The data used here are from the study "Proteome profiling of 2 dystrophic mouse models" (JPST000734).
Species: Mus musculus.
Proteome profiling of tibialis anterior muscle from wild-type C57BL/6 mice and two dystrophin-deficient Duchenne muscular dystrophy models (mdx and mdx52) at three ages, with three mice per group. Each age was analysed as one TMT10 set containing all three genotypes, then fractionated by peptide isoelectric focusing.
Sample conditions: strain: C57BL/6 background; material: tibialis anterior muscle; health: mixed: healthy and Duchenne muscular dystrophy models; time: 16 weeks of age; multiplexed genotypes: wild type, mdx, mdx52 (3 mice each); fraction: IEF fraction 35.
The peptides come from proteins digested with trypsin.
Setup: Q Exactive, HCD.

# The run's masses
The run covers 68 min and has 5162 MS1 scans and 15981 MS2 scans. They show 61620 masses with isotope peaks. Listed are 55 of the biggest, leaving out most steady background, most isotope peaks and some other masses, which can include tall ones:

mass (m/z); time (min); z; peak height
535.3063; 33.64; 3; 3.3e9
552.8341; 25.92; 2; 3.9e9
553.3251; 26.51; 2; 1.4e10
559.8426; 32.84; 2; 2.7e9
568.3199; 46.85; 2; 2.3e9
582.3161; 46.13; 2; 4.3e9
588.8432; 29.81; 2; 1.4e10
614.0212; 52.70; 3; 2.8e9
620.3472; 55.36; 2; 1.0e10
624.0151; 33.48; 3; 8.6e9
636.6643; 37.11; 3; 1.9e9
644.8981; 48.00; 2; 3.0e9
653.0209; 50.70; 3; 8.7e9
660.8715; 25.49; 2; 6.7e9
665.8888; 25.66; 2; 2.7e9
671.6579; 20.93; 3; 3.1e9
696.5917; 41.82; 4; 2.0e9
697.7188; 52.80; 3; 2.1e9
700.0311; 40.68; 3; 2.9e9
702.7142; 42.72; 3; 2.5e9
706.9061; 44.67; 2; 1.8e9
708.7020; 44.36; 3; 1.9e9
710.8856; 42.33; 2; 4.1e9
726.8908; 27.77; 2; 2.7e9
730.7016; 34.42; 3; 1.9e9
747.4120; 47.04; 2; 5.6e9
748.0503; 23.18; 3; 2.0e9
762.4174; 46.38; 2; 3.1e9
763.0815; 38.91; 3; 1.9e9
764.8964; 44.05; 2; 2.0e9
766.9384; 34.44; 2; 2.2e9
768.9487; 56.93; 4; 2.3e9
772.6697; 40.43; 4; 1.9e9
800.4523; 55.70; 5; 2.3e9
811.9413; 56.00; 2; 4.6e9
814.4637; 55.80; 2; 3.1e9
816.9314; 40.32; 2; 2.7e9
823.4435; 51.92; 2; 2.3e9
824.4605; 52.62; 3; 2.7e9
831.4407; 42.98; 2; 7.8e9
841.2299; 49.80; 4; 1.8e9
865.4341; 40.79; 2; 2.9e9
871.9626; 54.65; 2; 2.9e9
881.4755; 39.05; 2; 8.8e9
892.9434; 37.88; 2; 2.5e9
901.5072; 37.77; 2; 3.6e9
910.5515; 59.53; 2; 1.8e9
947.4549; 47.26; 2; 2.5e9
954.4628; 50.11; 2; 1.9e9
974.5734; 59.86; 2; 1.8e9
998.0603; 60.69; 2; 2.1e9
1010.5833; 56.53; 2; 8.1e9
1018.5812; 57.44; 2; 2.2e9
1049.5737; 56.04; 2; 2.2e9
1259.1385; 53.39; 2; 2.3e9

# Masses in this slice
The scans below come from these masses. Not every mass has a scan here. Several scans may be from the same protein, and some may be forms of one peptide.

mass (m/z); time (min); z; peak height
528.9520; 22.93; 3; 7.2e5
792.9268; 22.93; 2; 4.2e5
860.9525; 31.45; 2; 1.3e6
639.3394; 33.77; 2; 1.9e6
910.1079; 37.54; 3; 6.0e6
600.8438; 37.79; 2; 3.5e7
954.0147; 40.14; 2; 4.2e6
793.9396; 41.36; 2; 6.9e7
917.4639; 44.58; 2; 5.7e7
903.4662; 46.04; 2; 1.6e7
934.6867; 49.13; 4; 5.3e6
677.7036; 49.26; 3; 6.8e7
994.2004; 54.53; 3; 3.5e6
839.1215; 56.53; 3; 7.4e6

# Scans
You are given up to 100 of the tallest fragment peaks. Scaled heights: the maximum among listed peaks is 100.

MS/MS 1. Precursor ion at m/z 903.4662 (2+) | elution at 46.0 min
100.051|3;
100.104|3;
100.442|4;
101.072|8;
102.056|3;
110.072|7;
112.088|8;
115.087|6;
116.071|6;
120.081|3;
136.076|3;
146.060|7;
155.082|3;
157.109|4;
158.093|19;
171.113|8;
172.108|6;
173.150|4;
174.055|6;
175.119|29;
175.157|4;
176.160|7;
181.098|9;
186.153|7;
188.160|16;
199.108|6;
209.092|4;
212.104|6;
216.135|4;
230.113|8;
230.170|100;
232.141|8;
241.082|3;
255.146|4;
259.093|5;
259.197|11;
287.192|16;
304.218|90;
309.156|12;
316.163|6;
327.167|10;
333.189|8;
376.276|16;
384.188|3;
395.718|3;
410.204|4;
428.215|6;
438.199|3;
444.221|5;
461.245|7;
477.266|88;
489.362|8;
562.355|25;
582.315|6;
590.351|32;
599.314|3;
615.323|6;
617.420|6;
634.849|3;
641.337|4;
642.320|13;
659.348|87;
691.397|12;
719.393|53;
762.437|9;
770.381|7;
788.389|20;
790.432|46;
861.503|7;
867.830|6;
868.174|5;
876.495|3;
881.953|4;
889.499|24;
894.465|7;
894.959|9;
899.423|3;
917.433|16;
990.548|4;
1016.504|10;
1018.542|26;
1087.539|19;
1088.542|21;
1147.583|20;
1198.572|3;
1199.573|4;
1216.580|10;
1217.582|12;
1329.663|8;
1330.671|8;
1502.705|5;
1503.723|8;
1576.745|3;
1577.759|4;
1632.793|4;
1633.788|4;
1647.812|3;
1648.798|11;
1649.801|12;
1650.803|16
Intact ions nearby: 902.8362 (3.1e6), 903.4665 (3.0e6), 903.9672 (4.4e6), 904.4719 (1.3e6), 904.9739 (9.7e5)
Peptide matches:
* (+229.16)-GW(+3.99)LEAVEEPTQTGR (strong, 90%)
From: Cullin-associated NEDD8-dissociated protein 2 (Cand2, Q6ZQ73)
Assigned peaks: y1 175.12, y2 232.14, y3 333.19, y4 461.25, y6 659.35, y7 788.39, y8 917.43, y9 1016.50, y10 1087.54, y11 1216.58, y12 1329.66, b1 287.19, b2 477.27, b3 590.35, b4 719.39, b5 790.43, b6 889.50, b7 1018.54, b8 1147.58, y1-H2O 157.11, y1-NH3 158.09, y3-NH3 316.16, y4-NH3 444.22, y6-H2O 641.34, y6-NH3 642.32, y7-H2O 770.38, y8-H2O 899.42, y11-H2O 1198.57, y13-NH3 1502.71, a1 259.20, a3 562.36, a4 691.40, a5 762.44, a6 861.50, a7 990.55, precursor-H2O 2+ 894.47, precursor-NH3 2+ 894.96, int. AV 171.11, int. PT-H2O 181.10, int. PT 199.11, int. TQ-H2O 212.10, int. TQ 230.11, int. EE-H2O 241.08, int. EE 259.09, int. PTQ-H2O 309.16, int. PTQ 327.17, int. PTQT 428.22, imm Q 101.07, imm E 102.06, imm R-NH3 112.09, intact tag 230.17, y10 13C 1088.54, y11-H2O 13C 1199.57, y11 13C 1217.58, y12 13C 1330.67

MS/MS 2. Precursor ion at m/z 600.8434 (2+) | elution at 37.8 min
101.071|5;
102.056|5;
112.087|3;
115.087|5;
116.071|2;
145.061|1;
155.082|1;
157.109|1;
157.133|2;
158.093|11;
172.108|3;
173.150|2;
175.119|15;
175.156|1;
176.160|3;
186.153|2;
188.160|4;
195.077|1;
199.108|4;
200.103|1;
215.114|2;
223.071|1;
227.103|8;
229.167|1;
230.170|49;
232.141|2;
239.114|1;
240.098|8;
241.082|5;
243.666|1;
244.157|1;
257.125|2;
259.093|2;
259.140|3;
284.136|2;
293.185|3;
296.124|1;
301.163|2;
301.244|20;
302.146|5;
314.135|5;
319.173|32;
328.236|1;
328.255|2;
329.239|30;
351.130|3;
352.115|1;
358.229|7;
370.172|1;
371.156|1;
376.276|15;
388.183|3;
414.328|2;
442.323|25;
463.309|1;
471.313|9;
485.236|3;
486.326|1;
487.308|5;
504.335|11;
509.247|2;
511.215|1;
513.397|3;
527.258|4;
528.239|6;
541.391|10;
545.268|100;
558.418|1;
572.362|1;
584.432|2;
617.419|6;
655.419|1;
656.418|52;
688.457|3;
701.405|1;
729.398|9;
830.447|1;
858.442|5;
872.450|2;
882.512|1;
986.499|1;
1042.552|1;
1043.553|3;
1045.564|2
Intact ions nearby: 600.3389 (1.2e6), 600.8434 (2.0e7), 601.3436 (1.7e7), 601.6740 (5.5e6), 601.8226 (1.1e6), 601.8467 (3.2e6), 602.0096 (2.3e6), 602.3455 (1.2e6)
Peptide matches:
* (+229.16)-VLVDPESGR (very strong, 99%)
From: Proline rich basic protein 1 (Prob1, A0A087WR45)
Assigned peaks: y1 175.12, y2 232.14, y3 319.17, y5 545.27, y8 872.45, b1 329.24, b2 442.32, b3 541.39, b4 656.42, b6 882.51, y1-H2O 157.11, y1-NH3 158.09, y2-NH3 215.11, y3-H2O 301.16, y3-NH3 302.15, y5-H2O 527.26, y5-NH3 528.24, a1 301.24, a2 414.33, a3 513.40, int. SG 145.06, int. PE-CO 199.11, int. PE 227.10, int. PES-H2O 296.12, int. PES 314.14, int. PESG 371.16, imm E 102.06, imm R-NH3 112.09, intact tag 230.17

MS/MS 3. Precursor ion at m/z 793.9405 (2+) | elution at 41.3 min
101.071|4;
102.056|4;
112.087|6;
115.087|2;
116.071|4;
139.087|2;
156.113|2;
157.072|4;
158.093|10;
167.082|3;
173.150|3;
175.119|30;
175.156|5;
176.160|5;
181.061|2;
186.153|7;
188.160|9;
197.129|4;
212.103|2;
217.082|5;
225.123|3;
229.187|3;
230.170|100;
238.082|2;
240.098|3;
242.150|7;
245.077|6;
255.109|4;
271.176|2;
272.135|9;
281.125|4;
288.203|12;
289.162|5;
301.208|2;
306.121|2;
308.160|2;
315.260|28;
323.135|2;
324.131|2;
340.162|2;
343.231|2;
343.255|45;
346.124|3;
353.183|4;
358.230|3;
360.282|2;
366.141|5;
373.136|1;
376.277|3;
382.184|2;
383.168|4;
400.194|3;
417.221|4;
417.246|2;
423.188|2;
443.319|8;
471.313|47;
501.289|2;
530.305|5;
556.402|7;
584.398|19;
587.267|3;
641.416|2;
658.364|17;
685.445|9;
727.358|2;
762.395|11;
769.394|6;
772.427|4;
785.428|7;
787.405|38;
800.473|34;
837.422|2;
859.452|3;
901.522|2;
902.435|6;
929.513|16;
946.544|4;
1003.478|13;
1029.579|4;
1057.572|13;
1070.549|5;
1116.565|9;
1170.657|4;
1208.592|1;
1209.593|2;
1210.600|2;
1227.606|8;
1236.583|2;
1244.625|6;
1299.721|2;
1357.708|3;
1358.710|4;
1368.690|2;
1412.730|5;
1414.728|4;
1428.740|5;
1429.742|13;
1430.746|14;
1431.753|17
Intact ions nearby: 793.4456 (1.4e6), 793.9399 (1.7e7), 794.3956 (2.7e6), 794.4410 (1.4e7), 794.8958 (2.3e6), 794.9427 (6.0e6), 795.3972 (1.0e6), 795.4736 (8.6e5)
Peptide matches:
* (+229.16)-LQLTDEQLQNR (very strong, 99%)
From: von Willebrand factor A domain-containing protein 8 (Vwa8, Q8CC88)
Assigned peaks: y1 175.12, y2 289.16, y3 417.22, y4 530.31, y5 658.36, y6 787.41, y7 902.44, y8 1003.48, y9 1116.57, y10 1244.63, b1 343.26, b2 471.31, b3 584.40, b4 685.45, b5 800.47, b6 929.51, b7 1057.57, b8 1170.66, y1-NH3 158.09, y2-NH3 272.14, y3-NH3 400.19, y6-H2O 769.39, y10-NH3 1227.61, a1 315.26, a2 443.32, a3 556.40, a6 901.52, a7 1029.58, precursor-NH3 2+ 785.43, int. TD 217.08, int. QL 242.15, int. DE 245.08, int. TDE 346.12, int. DEQ 373.14, imm Q 101.07, imm E 102.06, imm R-NH3 112.09, intact tag 230.17

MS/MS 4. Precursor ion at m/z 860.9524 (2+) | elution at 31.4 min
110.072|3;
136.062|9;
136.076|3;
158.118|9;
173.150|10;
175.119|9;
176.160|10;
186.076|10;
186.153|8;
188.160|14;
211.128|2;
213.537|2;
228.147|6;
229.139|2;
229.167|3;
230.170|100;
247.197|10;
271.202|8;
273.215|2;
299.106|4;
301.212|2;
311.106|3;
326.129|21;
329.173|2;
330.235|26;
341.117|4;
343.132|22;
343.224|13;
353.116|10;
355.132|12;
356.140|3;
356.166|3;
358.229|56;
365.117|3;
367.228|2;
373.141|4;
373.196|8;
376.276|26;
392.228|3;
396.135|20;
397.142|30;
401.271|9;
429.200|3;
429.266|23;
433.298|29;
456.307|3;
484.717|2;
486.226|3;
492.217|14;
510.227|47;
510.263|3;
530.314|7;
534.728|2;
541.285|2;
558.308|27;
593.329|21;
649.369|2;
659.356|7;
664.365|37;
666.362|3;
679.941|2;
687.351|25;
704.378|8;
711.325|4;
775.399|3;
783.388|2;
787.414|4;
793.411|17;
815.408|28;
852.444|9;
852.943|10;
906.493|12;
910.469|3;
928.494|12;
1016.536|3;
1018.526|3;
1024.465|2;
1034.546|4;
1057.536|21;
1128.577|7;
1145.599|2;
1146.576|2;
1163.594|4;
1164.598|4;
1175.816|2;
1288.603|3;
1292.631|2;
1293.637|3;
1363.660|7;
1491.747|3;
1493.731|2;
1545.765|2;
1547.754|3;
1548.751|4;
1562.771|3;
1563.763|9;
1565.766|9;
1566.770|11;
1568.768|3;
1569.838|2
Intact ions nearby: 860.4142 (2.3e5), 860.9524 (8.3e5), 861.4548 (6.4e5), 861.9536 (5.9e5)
Peptide matches:
* (+229.16)-QAEEQLEAC(+57.02)GK(+229.16) (very strong, 99%)
From: Plasmalemma vesicle associated protein (Plvap, G3X924)
Assigned peaks: y1 376.28, y2 433.30, y3 593.33, y4 664.37, y5 793.41, y6 906.49, y7 1034.55, y8 1163.59, y9 1292.63, b1 358.23, b2 429.27, b3 558.31, b4 687.35, b5 815.41, b6 928.49, b7 1057.54, b8 1128.58, b9 1288.60, y5-H2O 775.40, y7-H2O 1016.54, y8-NH3 1146.58, b3-NH3 541.29, a1 330.24, a2 401.27, a3 530.31, a4 659.36, a5 787.41, precursor-NH3 2+ 852.44, intact tag 230.17, precursor-NH3 2+ 13C 852.94, y8 13C 1164.60, y9 13C 1293.64

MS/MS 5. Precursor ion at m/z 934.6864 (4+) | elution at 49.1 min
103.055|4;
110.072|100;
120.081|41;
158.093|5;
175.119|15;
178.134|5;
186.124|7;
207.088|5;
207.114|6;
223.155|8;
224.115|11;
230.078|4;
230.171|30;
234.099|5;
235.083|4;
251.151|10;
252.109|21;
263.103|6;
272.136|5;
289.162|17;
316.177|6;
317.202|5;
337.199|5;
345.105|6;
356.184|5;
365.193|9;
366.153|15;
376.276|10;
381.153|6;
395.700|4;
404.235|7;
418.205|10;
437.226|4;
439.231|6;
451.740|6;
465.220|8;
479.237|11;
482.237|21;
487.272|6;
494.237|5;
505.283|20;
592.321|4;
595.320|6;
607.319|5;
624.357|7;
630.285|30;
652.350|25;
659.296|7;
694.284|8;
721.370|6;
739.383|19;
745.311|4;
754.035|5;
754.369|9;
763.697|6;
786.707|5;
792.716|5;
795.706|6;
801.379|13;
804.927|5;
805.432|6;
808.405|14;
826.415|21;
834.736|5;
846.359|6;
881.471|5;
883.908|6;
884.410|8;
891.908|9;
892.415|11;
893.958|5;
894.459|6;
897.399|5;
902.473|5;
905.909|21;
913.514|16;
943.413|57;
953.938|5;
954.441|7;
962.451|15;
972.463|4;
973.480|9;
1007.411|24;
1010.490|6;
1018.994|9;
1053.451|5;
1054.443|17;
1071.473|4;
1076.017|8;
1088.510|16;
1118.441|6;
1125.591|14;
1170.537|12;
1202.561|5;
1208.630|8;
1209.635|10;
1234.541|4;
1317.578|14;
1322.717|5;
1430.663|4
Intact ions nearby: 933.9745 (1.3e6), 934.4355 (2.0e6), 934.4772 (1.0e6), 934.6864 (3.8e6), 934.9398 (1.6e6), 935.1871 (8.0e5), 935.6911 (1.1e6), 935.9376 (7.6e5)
Peptide matches:
* (+229.16)-SSTFSSFDNDIENHLIGGHNVVQPTDM(+15.99)EENR as its M+1 isotope (strong, 95%)
From: TBC1 domain family member 1 (Tbc1d1, Q60949)
Assigned peaks: y1 175.12, y2 289.16, y3 418.21, y5 694.28, y8 1007.41, y10 1234.54, b1 317.20, b2 404.24, b3 505.28, b4 652.35, b5 739.38, b6 826.42, b7 973.48, b8 1088.51, b9 1202.56, b10 1317.58, b11 1430.66, b14 2+ 905.91, b15 2+ 962.45, b16 2+ 1018.99, b18 2+ 1076.02, b20 3+ 801.38, y1-NH3 158.09, y2-NH3 272.14, y5-CH4SO 630.29, y6-CH4SO 745.31, y7-CH4SO 846.36, y8-CH4SO 943.41, y9-CH4SO 1071.47, y9-NH3 1118.44, y10-CH4SO 1170.54, b3-H2O 487.27, b5-H2O 721.37, b6-H2O 808.41, b14-NH3 2+ 897.40, b15-NH3 2+ 953.94, a4 624.36, int. HL-CO 223.16, int. NH-CO 224.12, int. DN 230.08, int. HL 251.15, int. NH 252.11, int. FD 263.10, int. DND 345.11, int. NHL 365.19, int. GGHN 366.15, int. ENH 381.15, int. IENH 494.24, imm H 110.07, imm F 120.08, intact tag 230.17, b15-NH3 2+ 13C 954.44

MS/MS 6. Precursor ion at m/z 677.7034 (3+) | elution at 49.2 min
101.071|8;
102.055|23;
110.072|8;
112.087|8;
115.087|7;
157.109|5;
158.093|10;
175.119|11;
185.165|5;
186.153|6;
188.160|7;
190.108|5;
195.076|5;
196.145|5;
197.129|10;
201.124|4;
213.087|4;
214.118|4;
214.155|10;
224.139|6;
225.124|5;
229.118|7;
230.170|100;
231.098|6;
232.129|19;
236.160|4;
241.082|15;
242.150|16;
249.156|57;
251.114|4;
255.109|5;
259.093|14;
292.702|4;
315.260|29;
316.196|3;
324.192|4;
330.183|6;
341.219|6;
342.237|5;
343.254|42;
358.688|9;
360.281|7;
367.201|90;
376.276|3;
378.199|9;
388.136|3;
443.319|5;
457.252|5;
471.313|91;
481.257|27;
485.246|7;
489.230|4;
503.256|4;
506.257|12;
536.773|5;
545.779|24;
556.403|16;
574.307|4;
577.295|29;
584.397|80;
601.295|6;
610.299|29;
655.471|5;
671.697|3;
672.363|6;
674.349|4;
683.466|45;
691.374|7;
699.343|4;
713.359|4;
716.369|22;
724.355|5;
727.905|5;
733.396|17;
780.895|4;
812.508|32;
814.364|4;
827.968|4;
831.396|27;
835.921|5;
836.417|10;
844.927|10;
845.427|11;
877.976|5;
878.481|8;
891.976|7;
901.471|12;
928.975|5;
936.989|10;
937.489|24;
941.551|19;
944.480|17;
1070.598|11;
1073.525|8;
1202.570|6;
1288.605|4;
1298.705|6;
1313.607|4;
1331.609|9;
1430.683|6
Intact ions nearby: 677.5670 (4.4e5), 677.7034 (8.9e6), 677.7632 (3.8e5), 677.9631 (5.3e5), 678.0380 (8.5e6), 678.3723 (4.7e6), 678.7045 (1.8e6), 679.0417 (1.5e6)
Peptide matches: unidentified

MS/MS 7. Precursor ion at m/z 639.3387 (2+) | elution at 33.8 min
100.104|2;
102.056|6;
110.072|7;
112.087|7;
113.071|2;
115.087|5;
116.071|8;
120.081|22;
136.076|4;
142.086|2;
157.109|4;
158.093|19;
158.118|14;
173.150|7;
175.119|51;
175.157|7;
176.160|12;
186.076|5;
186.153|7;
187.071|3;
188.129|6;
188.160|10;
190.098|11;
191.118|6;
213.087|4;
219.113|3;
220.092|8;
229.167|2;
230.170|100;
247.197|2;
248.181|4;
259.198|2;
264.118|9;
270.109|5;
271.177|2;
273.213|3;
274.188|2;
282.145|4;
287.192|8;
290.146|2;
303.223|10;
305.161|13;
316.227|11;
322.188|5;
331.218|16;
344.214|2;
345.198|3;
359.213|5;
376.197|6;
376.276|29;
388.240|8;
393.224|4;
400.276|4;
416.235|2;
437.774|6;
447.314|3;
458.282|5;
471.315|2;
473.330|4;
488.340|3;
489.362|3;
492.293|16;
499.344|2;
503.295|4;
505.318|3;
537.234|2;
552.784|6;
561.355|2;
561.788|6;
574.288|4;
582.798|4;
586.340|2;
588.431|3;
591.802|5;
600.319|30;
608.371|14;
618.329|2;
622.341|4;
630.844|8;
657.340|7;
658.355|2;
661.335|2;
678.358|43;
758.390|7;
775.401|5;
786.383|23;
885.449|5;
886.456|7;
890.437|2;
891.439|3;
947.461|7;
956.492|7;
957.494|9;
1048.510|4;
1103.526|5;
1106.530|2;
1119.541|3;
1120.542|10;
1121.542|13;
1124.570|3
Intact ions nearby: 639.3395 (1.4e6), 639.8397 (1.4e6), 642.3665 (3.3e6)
Peptide matches:
* (+229.16)-TGPDGEVAFR (very strong, 99%)
From: Immunoglobulin-like and fibronectin type III domain-containing protein 1 (Igfn1, Q3KNY0)
Assigned peaks: y1 175.12, y2 322.19, y3 393.22, y4 492.29, y6 678.36, y8 890.44, y9 947.46, b1 331.22, b2 388.24, b4 600.32, b5 657.34, b6 786.38, b7 885.45, b8 956.49, y1-H2O 157.11, y1-NH3 158.09, y2-NH3 305.16, y3-NH3 376.20, y6-NH3 661.34, a1 303.22, a6 758.39, int. GPD 270.11, imm E 102.06, imm R-NH3 112.09, imm F 120.08, intact tag 230.17

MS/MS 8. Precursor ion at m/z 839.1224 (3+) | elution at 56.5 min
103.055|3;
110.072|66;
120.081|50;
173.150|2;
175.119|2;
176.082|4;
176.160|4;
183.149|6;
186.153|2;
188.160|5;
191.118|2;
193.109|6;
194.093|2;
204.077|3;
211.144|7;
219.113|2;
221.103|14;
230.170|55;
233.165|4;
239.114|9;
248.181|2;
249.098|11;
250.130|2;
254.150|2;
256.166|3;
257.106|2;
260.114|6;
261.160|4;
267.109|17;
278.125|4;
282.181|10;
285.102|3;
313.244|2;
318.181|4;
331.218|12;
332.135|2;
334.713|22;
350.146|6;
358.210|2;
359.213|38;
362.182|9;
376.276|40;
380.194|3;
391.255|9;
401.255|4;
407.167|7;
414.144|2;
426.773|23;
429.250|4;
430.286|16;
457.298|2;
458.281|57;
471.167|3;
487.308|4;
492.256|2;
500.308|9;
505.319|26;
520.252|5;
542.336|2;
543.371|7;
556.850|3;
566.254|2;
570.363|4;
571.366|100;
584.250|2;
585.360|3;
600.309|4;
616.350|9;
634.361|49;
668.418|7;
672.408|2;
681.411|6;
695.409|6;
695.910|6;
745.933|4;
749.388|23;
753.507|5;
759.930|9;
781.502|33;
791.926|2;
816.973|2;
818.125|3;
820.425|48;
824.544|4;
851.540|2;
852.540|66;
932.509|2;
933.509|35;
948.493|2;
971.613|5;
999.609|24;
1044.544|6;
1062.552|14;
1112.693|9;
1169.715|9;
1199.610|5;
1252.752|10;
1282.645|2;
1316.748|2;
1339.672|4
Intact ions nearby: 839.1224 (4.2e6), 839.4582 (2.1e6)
Peptide matches:
* (+229.16)-EVLPLAFLGM(+15.99)HEIADEEK(+229.16) (very strong, 99%)
From: Proteasome adapter and scaffold protein ECM29 (Ecpas, Q6PDI5)
Assigned peaks: y1 376.28, y2 505.32, y3 634.36, y4 749.39, y5 820.43, y6 933.51, y7 1062.55, y8 1199.61, y8 2+ 600.31, b1 359.21, b2 458.28, b3 571.37, b4 668.42, b5 781.50, b6 852.54, b7 999.61, b8 1112.69, b9 1169.72, b10 1316.75, b12 2+ 791.93, y2-H2O 487.31, y3-H2O 616.35, y7-H2O 1044.54, y9-CH4SO 1282.65, y10-CH4SO 1339.67, b10-CH4SO 1252.75, a1 331.22, a2 430.29, a3 543.37, a5 753.51, a6 824.54, a7 971.61, int. LP-CO 183.15, int. AF-CO 191.12, int. LP 211.14, int. AF 219.11, int. FL-CO 233.17, int. HE-CO 239.11, int. HE-H2O 249.10, int. M(+15.99)H-CO 257.11, int. FL 261.16, int. HE 267.11, int. PLA 282.18, int. M(+15.99)H 285.10, int. FLG 318.18, int. HEI-H2O 362.18, int. HEI 380.19, int. M(+15.99)HE 414.14, int. PLAF 429.25, int. GM(+15.99)HE 471.17, int. PLAFL 542.34, imm H 110.07, imm F 120.08, intact tag 230.17

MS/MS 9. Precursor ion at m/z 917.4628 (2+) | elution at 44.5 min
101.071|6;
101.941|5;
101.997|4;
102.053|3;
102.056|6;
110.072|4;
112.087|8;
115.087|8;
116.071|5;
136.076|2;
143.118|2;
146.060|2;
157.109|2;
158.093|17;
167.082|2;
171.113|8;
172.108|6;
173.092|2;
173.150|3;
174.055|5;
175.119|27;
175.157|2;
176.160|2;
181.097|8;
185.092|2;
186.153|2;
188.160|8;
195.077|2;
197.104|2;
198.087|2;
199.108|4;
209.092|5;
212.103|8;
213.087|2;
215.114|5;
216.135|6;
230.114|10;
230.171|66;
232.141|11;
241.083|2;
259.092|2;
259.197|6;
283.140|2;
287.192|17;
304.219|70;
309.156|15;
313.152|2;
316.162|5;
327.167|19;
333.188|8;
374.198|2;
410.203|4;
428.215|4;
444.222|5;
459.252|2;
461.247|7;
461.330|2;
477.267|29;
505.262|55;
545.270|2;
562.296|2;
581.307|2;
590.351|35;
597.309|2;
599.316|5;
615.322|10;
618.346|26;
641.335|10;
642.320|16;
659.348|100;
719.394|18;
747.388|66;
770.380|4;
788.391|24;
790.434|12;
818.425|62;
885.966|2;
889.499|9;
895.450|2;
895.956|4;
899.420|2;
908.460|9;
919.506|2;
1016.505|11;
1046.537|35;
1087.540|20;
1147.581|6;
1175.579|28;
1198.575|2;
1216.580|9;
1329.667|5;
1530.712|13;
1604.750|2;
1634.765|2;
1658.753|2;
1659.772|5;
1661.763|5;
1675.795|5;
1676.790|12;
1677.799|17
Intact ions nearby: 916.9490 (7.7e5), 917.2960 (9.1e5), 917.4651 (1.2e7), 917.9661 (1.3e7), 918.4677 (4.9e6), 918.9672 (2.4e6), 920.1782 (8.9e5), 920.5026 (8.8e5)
Compared with scan 1, the neutral mass is about 27.99 Da heavier. Recurring here: that scan's y3, y4, y6, y7, y9, y10, y11 and y12. Moved by the same mass: that scan's b2 to 505.26, b3 to 618.35, b4 to 747.39, b5 to 818.43, b7 to 1046.54.
Peptide matches:
* (+229.16)-GW(+31.99)LEAVEEPTQTGR (strong, 90%)
From: Cullin-associated NEDD8-dissociated protein 2 (Cand2, Q6ZQ73)
Assigned peaks: y1 175.12, y2 232.14, y3 333.19, y4 461.25, y5 562.30, y6 659.35, y7 788.39, y9 1016.51, y10 1087.54, y11 1216.58, y12 1329.67, b1 287.19, b2 505.26, b3 618.35, b4 747.39, b5 818.43, b7 1046.54, b8 1175.58, y1-H2O 157.11, y1-NH3 158.09, y2-NH3 215.11, y3-NH3 316.16, y4-NH3 444.22, y5-NH3 545.27, y6-H2O 641.34, y6-NH3 642.32, y7-H2O 770.38, y8-H2O 899.42, y11-H2O 1198.58, y13-NH3 1530.71, a1 259.20, a2 477.27, a3 590.35, a4 719.39, a5 790.43, a8 1147.58, precursor-H2O 2+ 908.46, int. AV-CO 143.12, int. AV 171.11, int. PT-H2O 181.10, int. PT 199.11, int. TQ-H2O 212.10, int. TQ 230.11, int. EE-H2O 241.08, int. EE 259.09, int. PTQ-H2O 309.16, int. PTQ 327.17, int. PTQT 428.22, imm Q 101.07, imm E 102.06, imm R-NH3 112.09, intact tag 230.17

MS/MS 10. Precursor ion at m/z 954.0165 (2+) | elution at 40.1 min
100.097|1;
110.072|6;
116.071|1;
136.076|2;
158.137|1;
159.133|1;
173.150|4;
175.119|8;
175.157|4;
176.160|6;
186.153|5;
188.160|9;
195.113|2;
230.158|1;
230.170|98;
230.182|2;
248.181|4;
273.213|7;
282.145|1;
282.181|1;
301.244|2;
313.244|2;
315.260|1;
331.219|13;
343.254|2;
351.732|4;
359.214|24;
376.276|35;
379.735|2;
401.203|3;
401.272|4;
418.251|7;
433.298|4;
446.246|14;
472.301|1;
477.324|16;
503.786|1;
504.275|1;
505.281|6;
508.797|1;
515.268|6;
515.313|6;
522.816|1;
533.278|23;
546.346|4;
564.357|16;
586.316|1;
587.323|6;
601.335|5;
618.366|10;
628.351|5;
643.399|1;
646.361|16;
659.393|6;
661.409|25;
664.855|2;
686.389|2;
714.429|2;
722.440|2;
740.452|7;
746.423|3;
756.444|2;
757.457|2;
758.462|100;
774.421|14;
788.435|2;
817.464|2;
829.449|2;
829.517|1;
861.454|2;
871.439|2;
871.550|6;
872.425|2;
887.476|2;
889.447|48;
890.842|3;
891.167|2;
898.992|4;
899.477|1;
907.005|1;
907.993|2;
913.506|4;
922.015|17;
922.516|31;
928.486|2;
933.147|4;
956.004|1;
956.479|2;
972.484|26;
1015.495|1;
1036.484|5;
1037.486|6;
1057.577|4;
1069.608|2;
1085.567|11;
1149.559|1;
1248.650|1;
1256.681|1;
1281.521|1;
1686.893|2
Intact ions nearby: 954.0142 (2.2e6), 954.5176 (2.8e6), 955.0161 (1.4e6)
Peptide matches:
* (+229.16)-ESSLQDM(+15.99)LPPSTK(+229.16) (very strong, 99%)
From: Carbonic anhydrase 4 (Ca4, Q64444)
Assigned peaks: y1 376.28, y2 477.32, y3 564.36, y4 661.41, y5 758.46, y6 871.55, b1 359.21, b2 446.25, b3 533.28, b4 646.36, b5 774.42, b6 889.45, b7 1036.48, b8 1149.56, y3-H2O 546.35, y4-H2O 643.40, y5-H2O 740.45, y8-CH4SO 1069.61, b3-H2O 515.27, b4-H2O 628.35, b6-H2O 871.44, b6-NH3 872.43, b7-CH4SO 972.48, b8-CH4SO 1085.57, a1 331.22, a2 418.25, a3 505.28, a4 618.37, a5 746.42, a6 861.45, precursor-CH4SO 2+ 922.02, int. PP 195.11, int. PPS 282.15, intact tag 230.17, precursor-CH4SO 2+ 13C 922.52, b7 13C 1037.49

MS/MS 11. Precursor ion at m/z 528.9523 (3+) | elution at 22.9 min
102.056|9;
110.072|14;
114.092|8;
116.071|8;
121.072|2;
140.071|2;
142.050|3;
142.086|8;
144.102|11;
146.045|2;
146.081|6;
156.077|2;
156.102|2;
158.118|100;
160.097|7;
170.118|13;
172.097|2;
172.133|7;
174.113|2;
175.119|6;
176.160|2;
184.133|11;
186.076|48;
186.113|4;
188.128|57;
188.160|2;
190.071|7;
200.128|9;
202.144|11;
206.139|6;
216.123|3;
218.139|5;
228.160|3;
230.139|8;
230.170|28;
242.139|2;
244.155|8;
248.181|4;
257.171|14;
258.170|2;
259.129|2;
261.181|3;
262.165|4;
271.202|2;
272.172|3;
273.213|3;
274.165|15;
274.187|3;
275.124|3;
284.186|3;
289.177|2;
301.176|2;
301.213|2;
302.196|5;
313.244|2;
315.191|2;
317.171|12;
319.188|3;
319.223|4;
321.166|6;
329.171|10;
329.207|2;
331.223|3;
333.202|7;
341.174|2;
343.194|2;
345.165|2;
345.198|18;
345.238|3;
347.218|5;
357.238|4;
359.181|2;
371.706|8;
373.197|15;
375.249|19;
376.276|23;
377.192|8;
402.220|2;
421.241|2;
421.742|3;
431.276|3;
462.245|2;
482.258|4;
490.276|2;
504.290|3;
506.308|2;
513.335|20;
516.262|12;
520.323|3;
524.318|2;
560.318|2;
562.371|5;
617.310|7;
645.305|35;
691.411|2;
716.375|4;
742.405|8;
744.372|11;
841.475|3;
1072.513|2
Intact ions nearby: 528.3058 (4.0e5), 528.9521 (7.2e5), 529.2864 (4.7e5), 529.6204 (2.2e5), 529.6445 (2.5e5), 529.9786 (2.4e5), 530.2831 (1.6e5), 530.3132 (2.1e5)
Peptide matches:
* (+229.16)-DGNEVVGGDHK(+229.16) (very strong, 99%)
From: Immunoglobulin-like and fibronectin type III domain-containing protein 1 (Igfn1, Q3KNY0)
Assigned peaks: y1 376.28, y2 513.34, y2 2+ 257.17, y4 2+ 343.19, y5 742.41, y5 2+ 371.71, y6 841.48, y6 2+ 421.24, b1 345.20, b2 402.22, b3 516.26, b4 645.31, b5 744.37, b9 1072.51, a4 617.31, a5 716.38, imm E 102.06, imm H 110.07, intact tag 230.17

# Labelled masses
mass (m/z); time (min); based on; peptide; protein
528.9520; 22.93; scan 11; (+229.16)-DGNEVVGGDHK(+229.16); Igfn1
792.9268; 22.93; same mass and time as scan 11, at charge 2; (+229.16)-DGNEVVGGDHK(+229.16); Igfn1
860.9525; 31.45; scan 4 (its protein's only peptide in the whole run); (+229.16)-QAEEQLEAC(+57.02)GK(+229.16); Plvap (rests on one peptide)
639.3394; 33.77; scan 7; (+229.16)-TGPDGEVAFR; Igfn1
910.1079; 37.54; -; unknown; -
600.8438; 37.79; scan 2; (+229.16)-VLVDPESGR; Prob1
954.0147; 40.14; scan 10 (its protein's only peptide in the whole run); (+229.16)-ESSLQDM(+15.99)LPPSTK(+229.16); Ca4 (rests on one peptide)
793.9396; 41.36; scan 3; (+229.16)-LQLTDEQLQNR; Vwa8
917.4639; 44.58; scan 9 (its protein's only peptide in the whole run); (+229.16)-GW(+31.99)LEAVEEPTQTGR; Cand2 (rests on one peptide)
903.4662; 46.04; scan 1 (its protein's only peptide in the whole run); (+229.16)-GW(+3.99)LEAVEEPTQTGR; Cand2 (rests on one peptide)
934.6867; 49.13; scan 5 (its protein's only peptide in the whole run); (+229.16)-SSTFSSFDNDIENHLIGGHNVVQPTDM(+15.99)EENR as its M+1 isotope; Tbc1d1 (rests on one peptide)
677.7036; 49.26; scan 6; unknown; -
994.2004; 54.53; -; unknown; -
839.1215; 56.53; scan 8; (+229.16)-EVLPLAFLGM(+15.99)HEIADEEK(+229.16); Ecpas

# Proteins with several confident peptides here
- Scans 7 and 11: 2 peptides of Immunoglobulin-like and fibronectin type III domain-containing protein 1 (Igfn1, Q3KNY0). These scans cover residues 1379-1388 and 2183-2193 of its 2849 residues.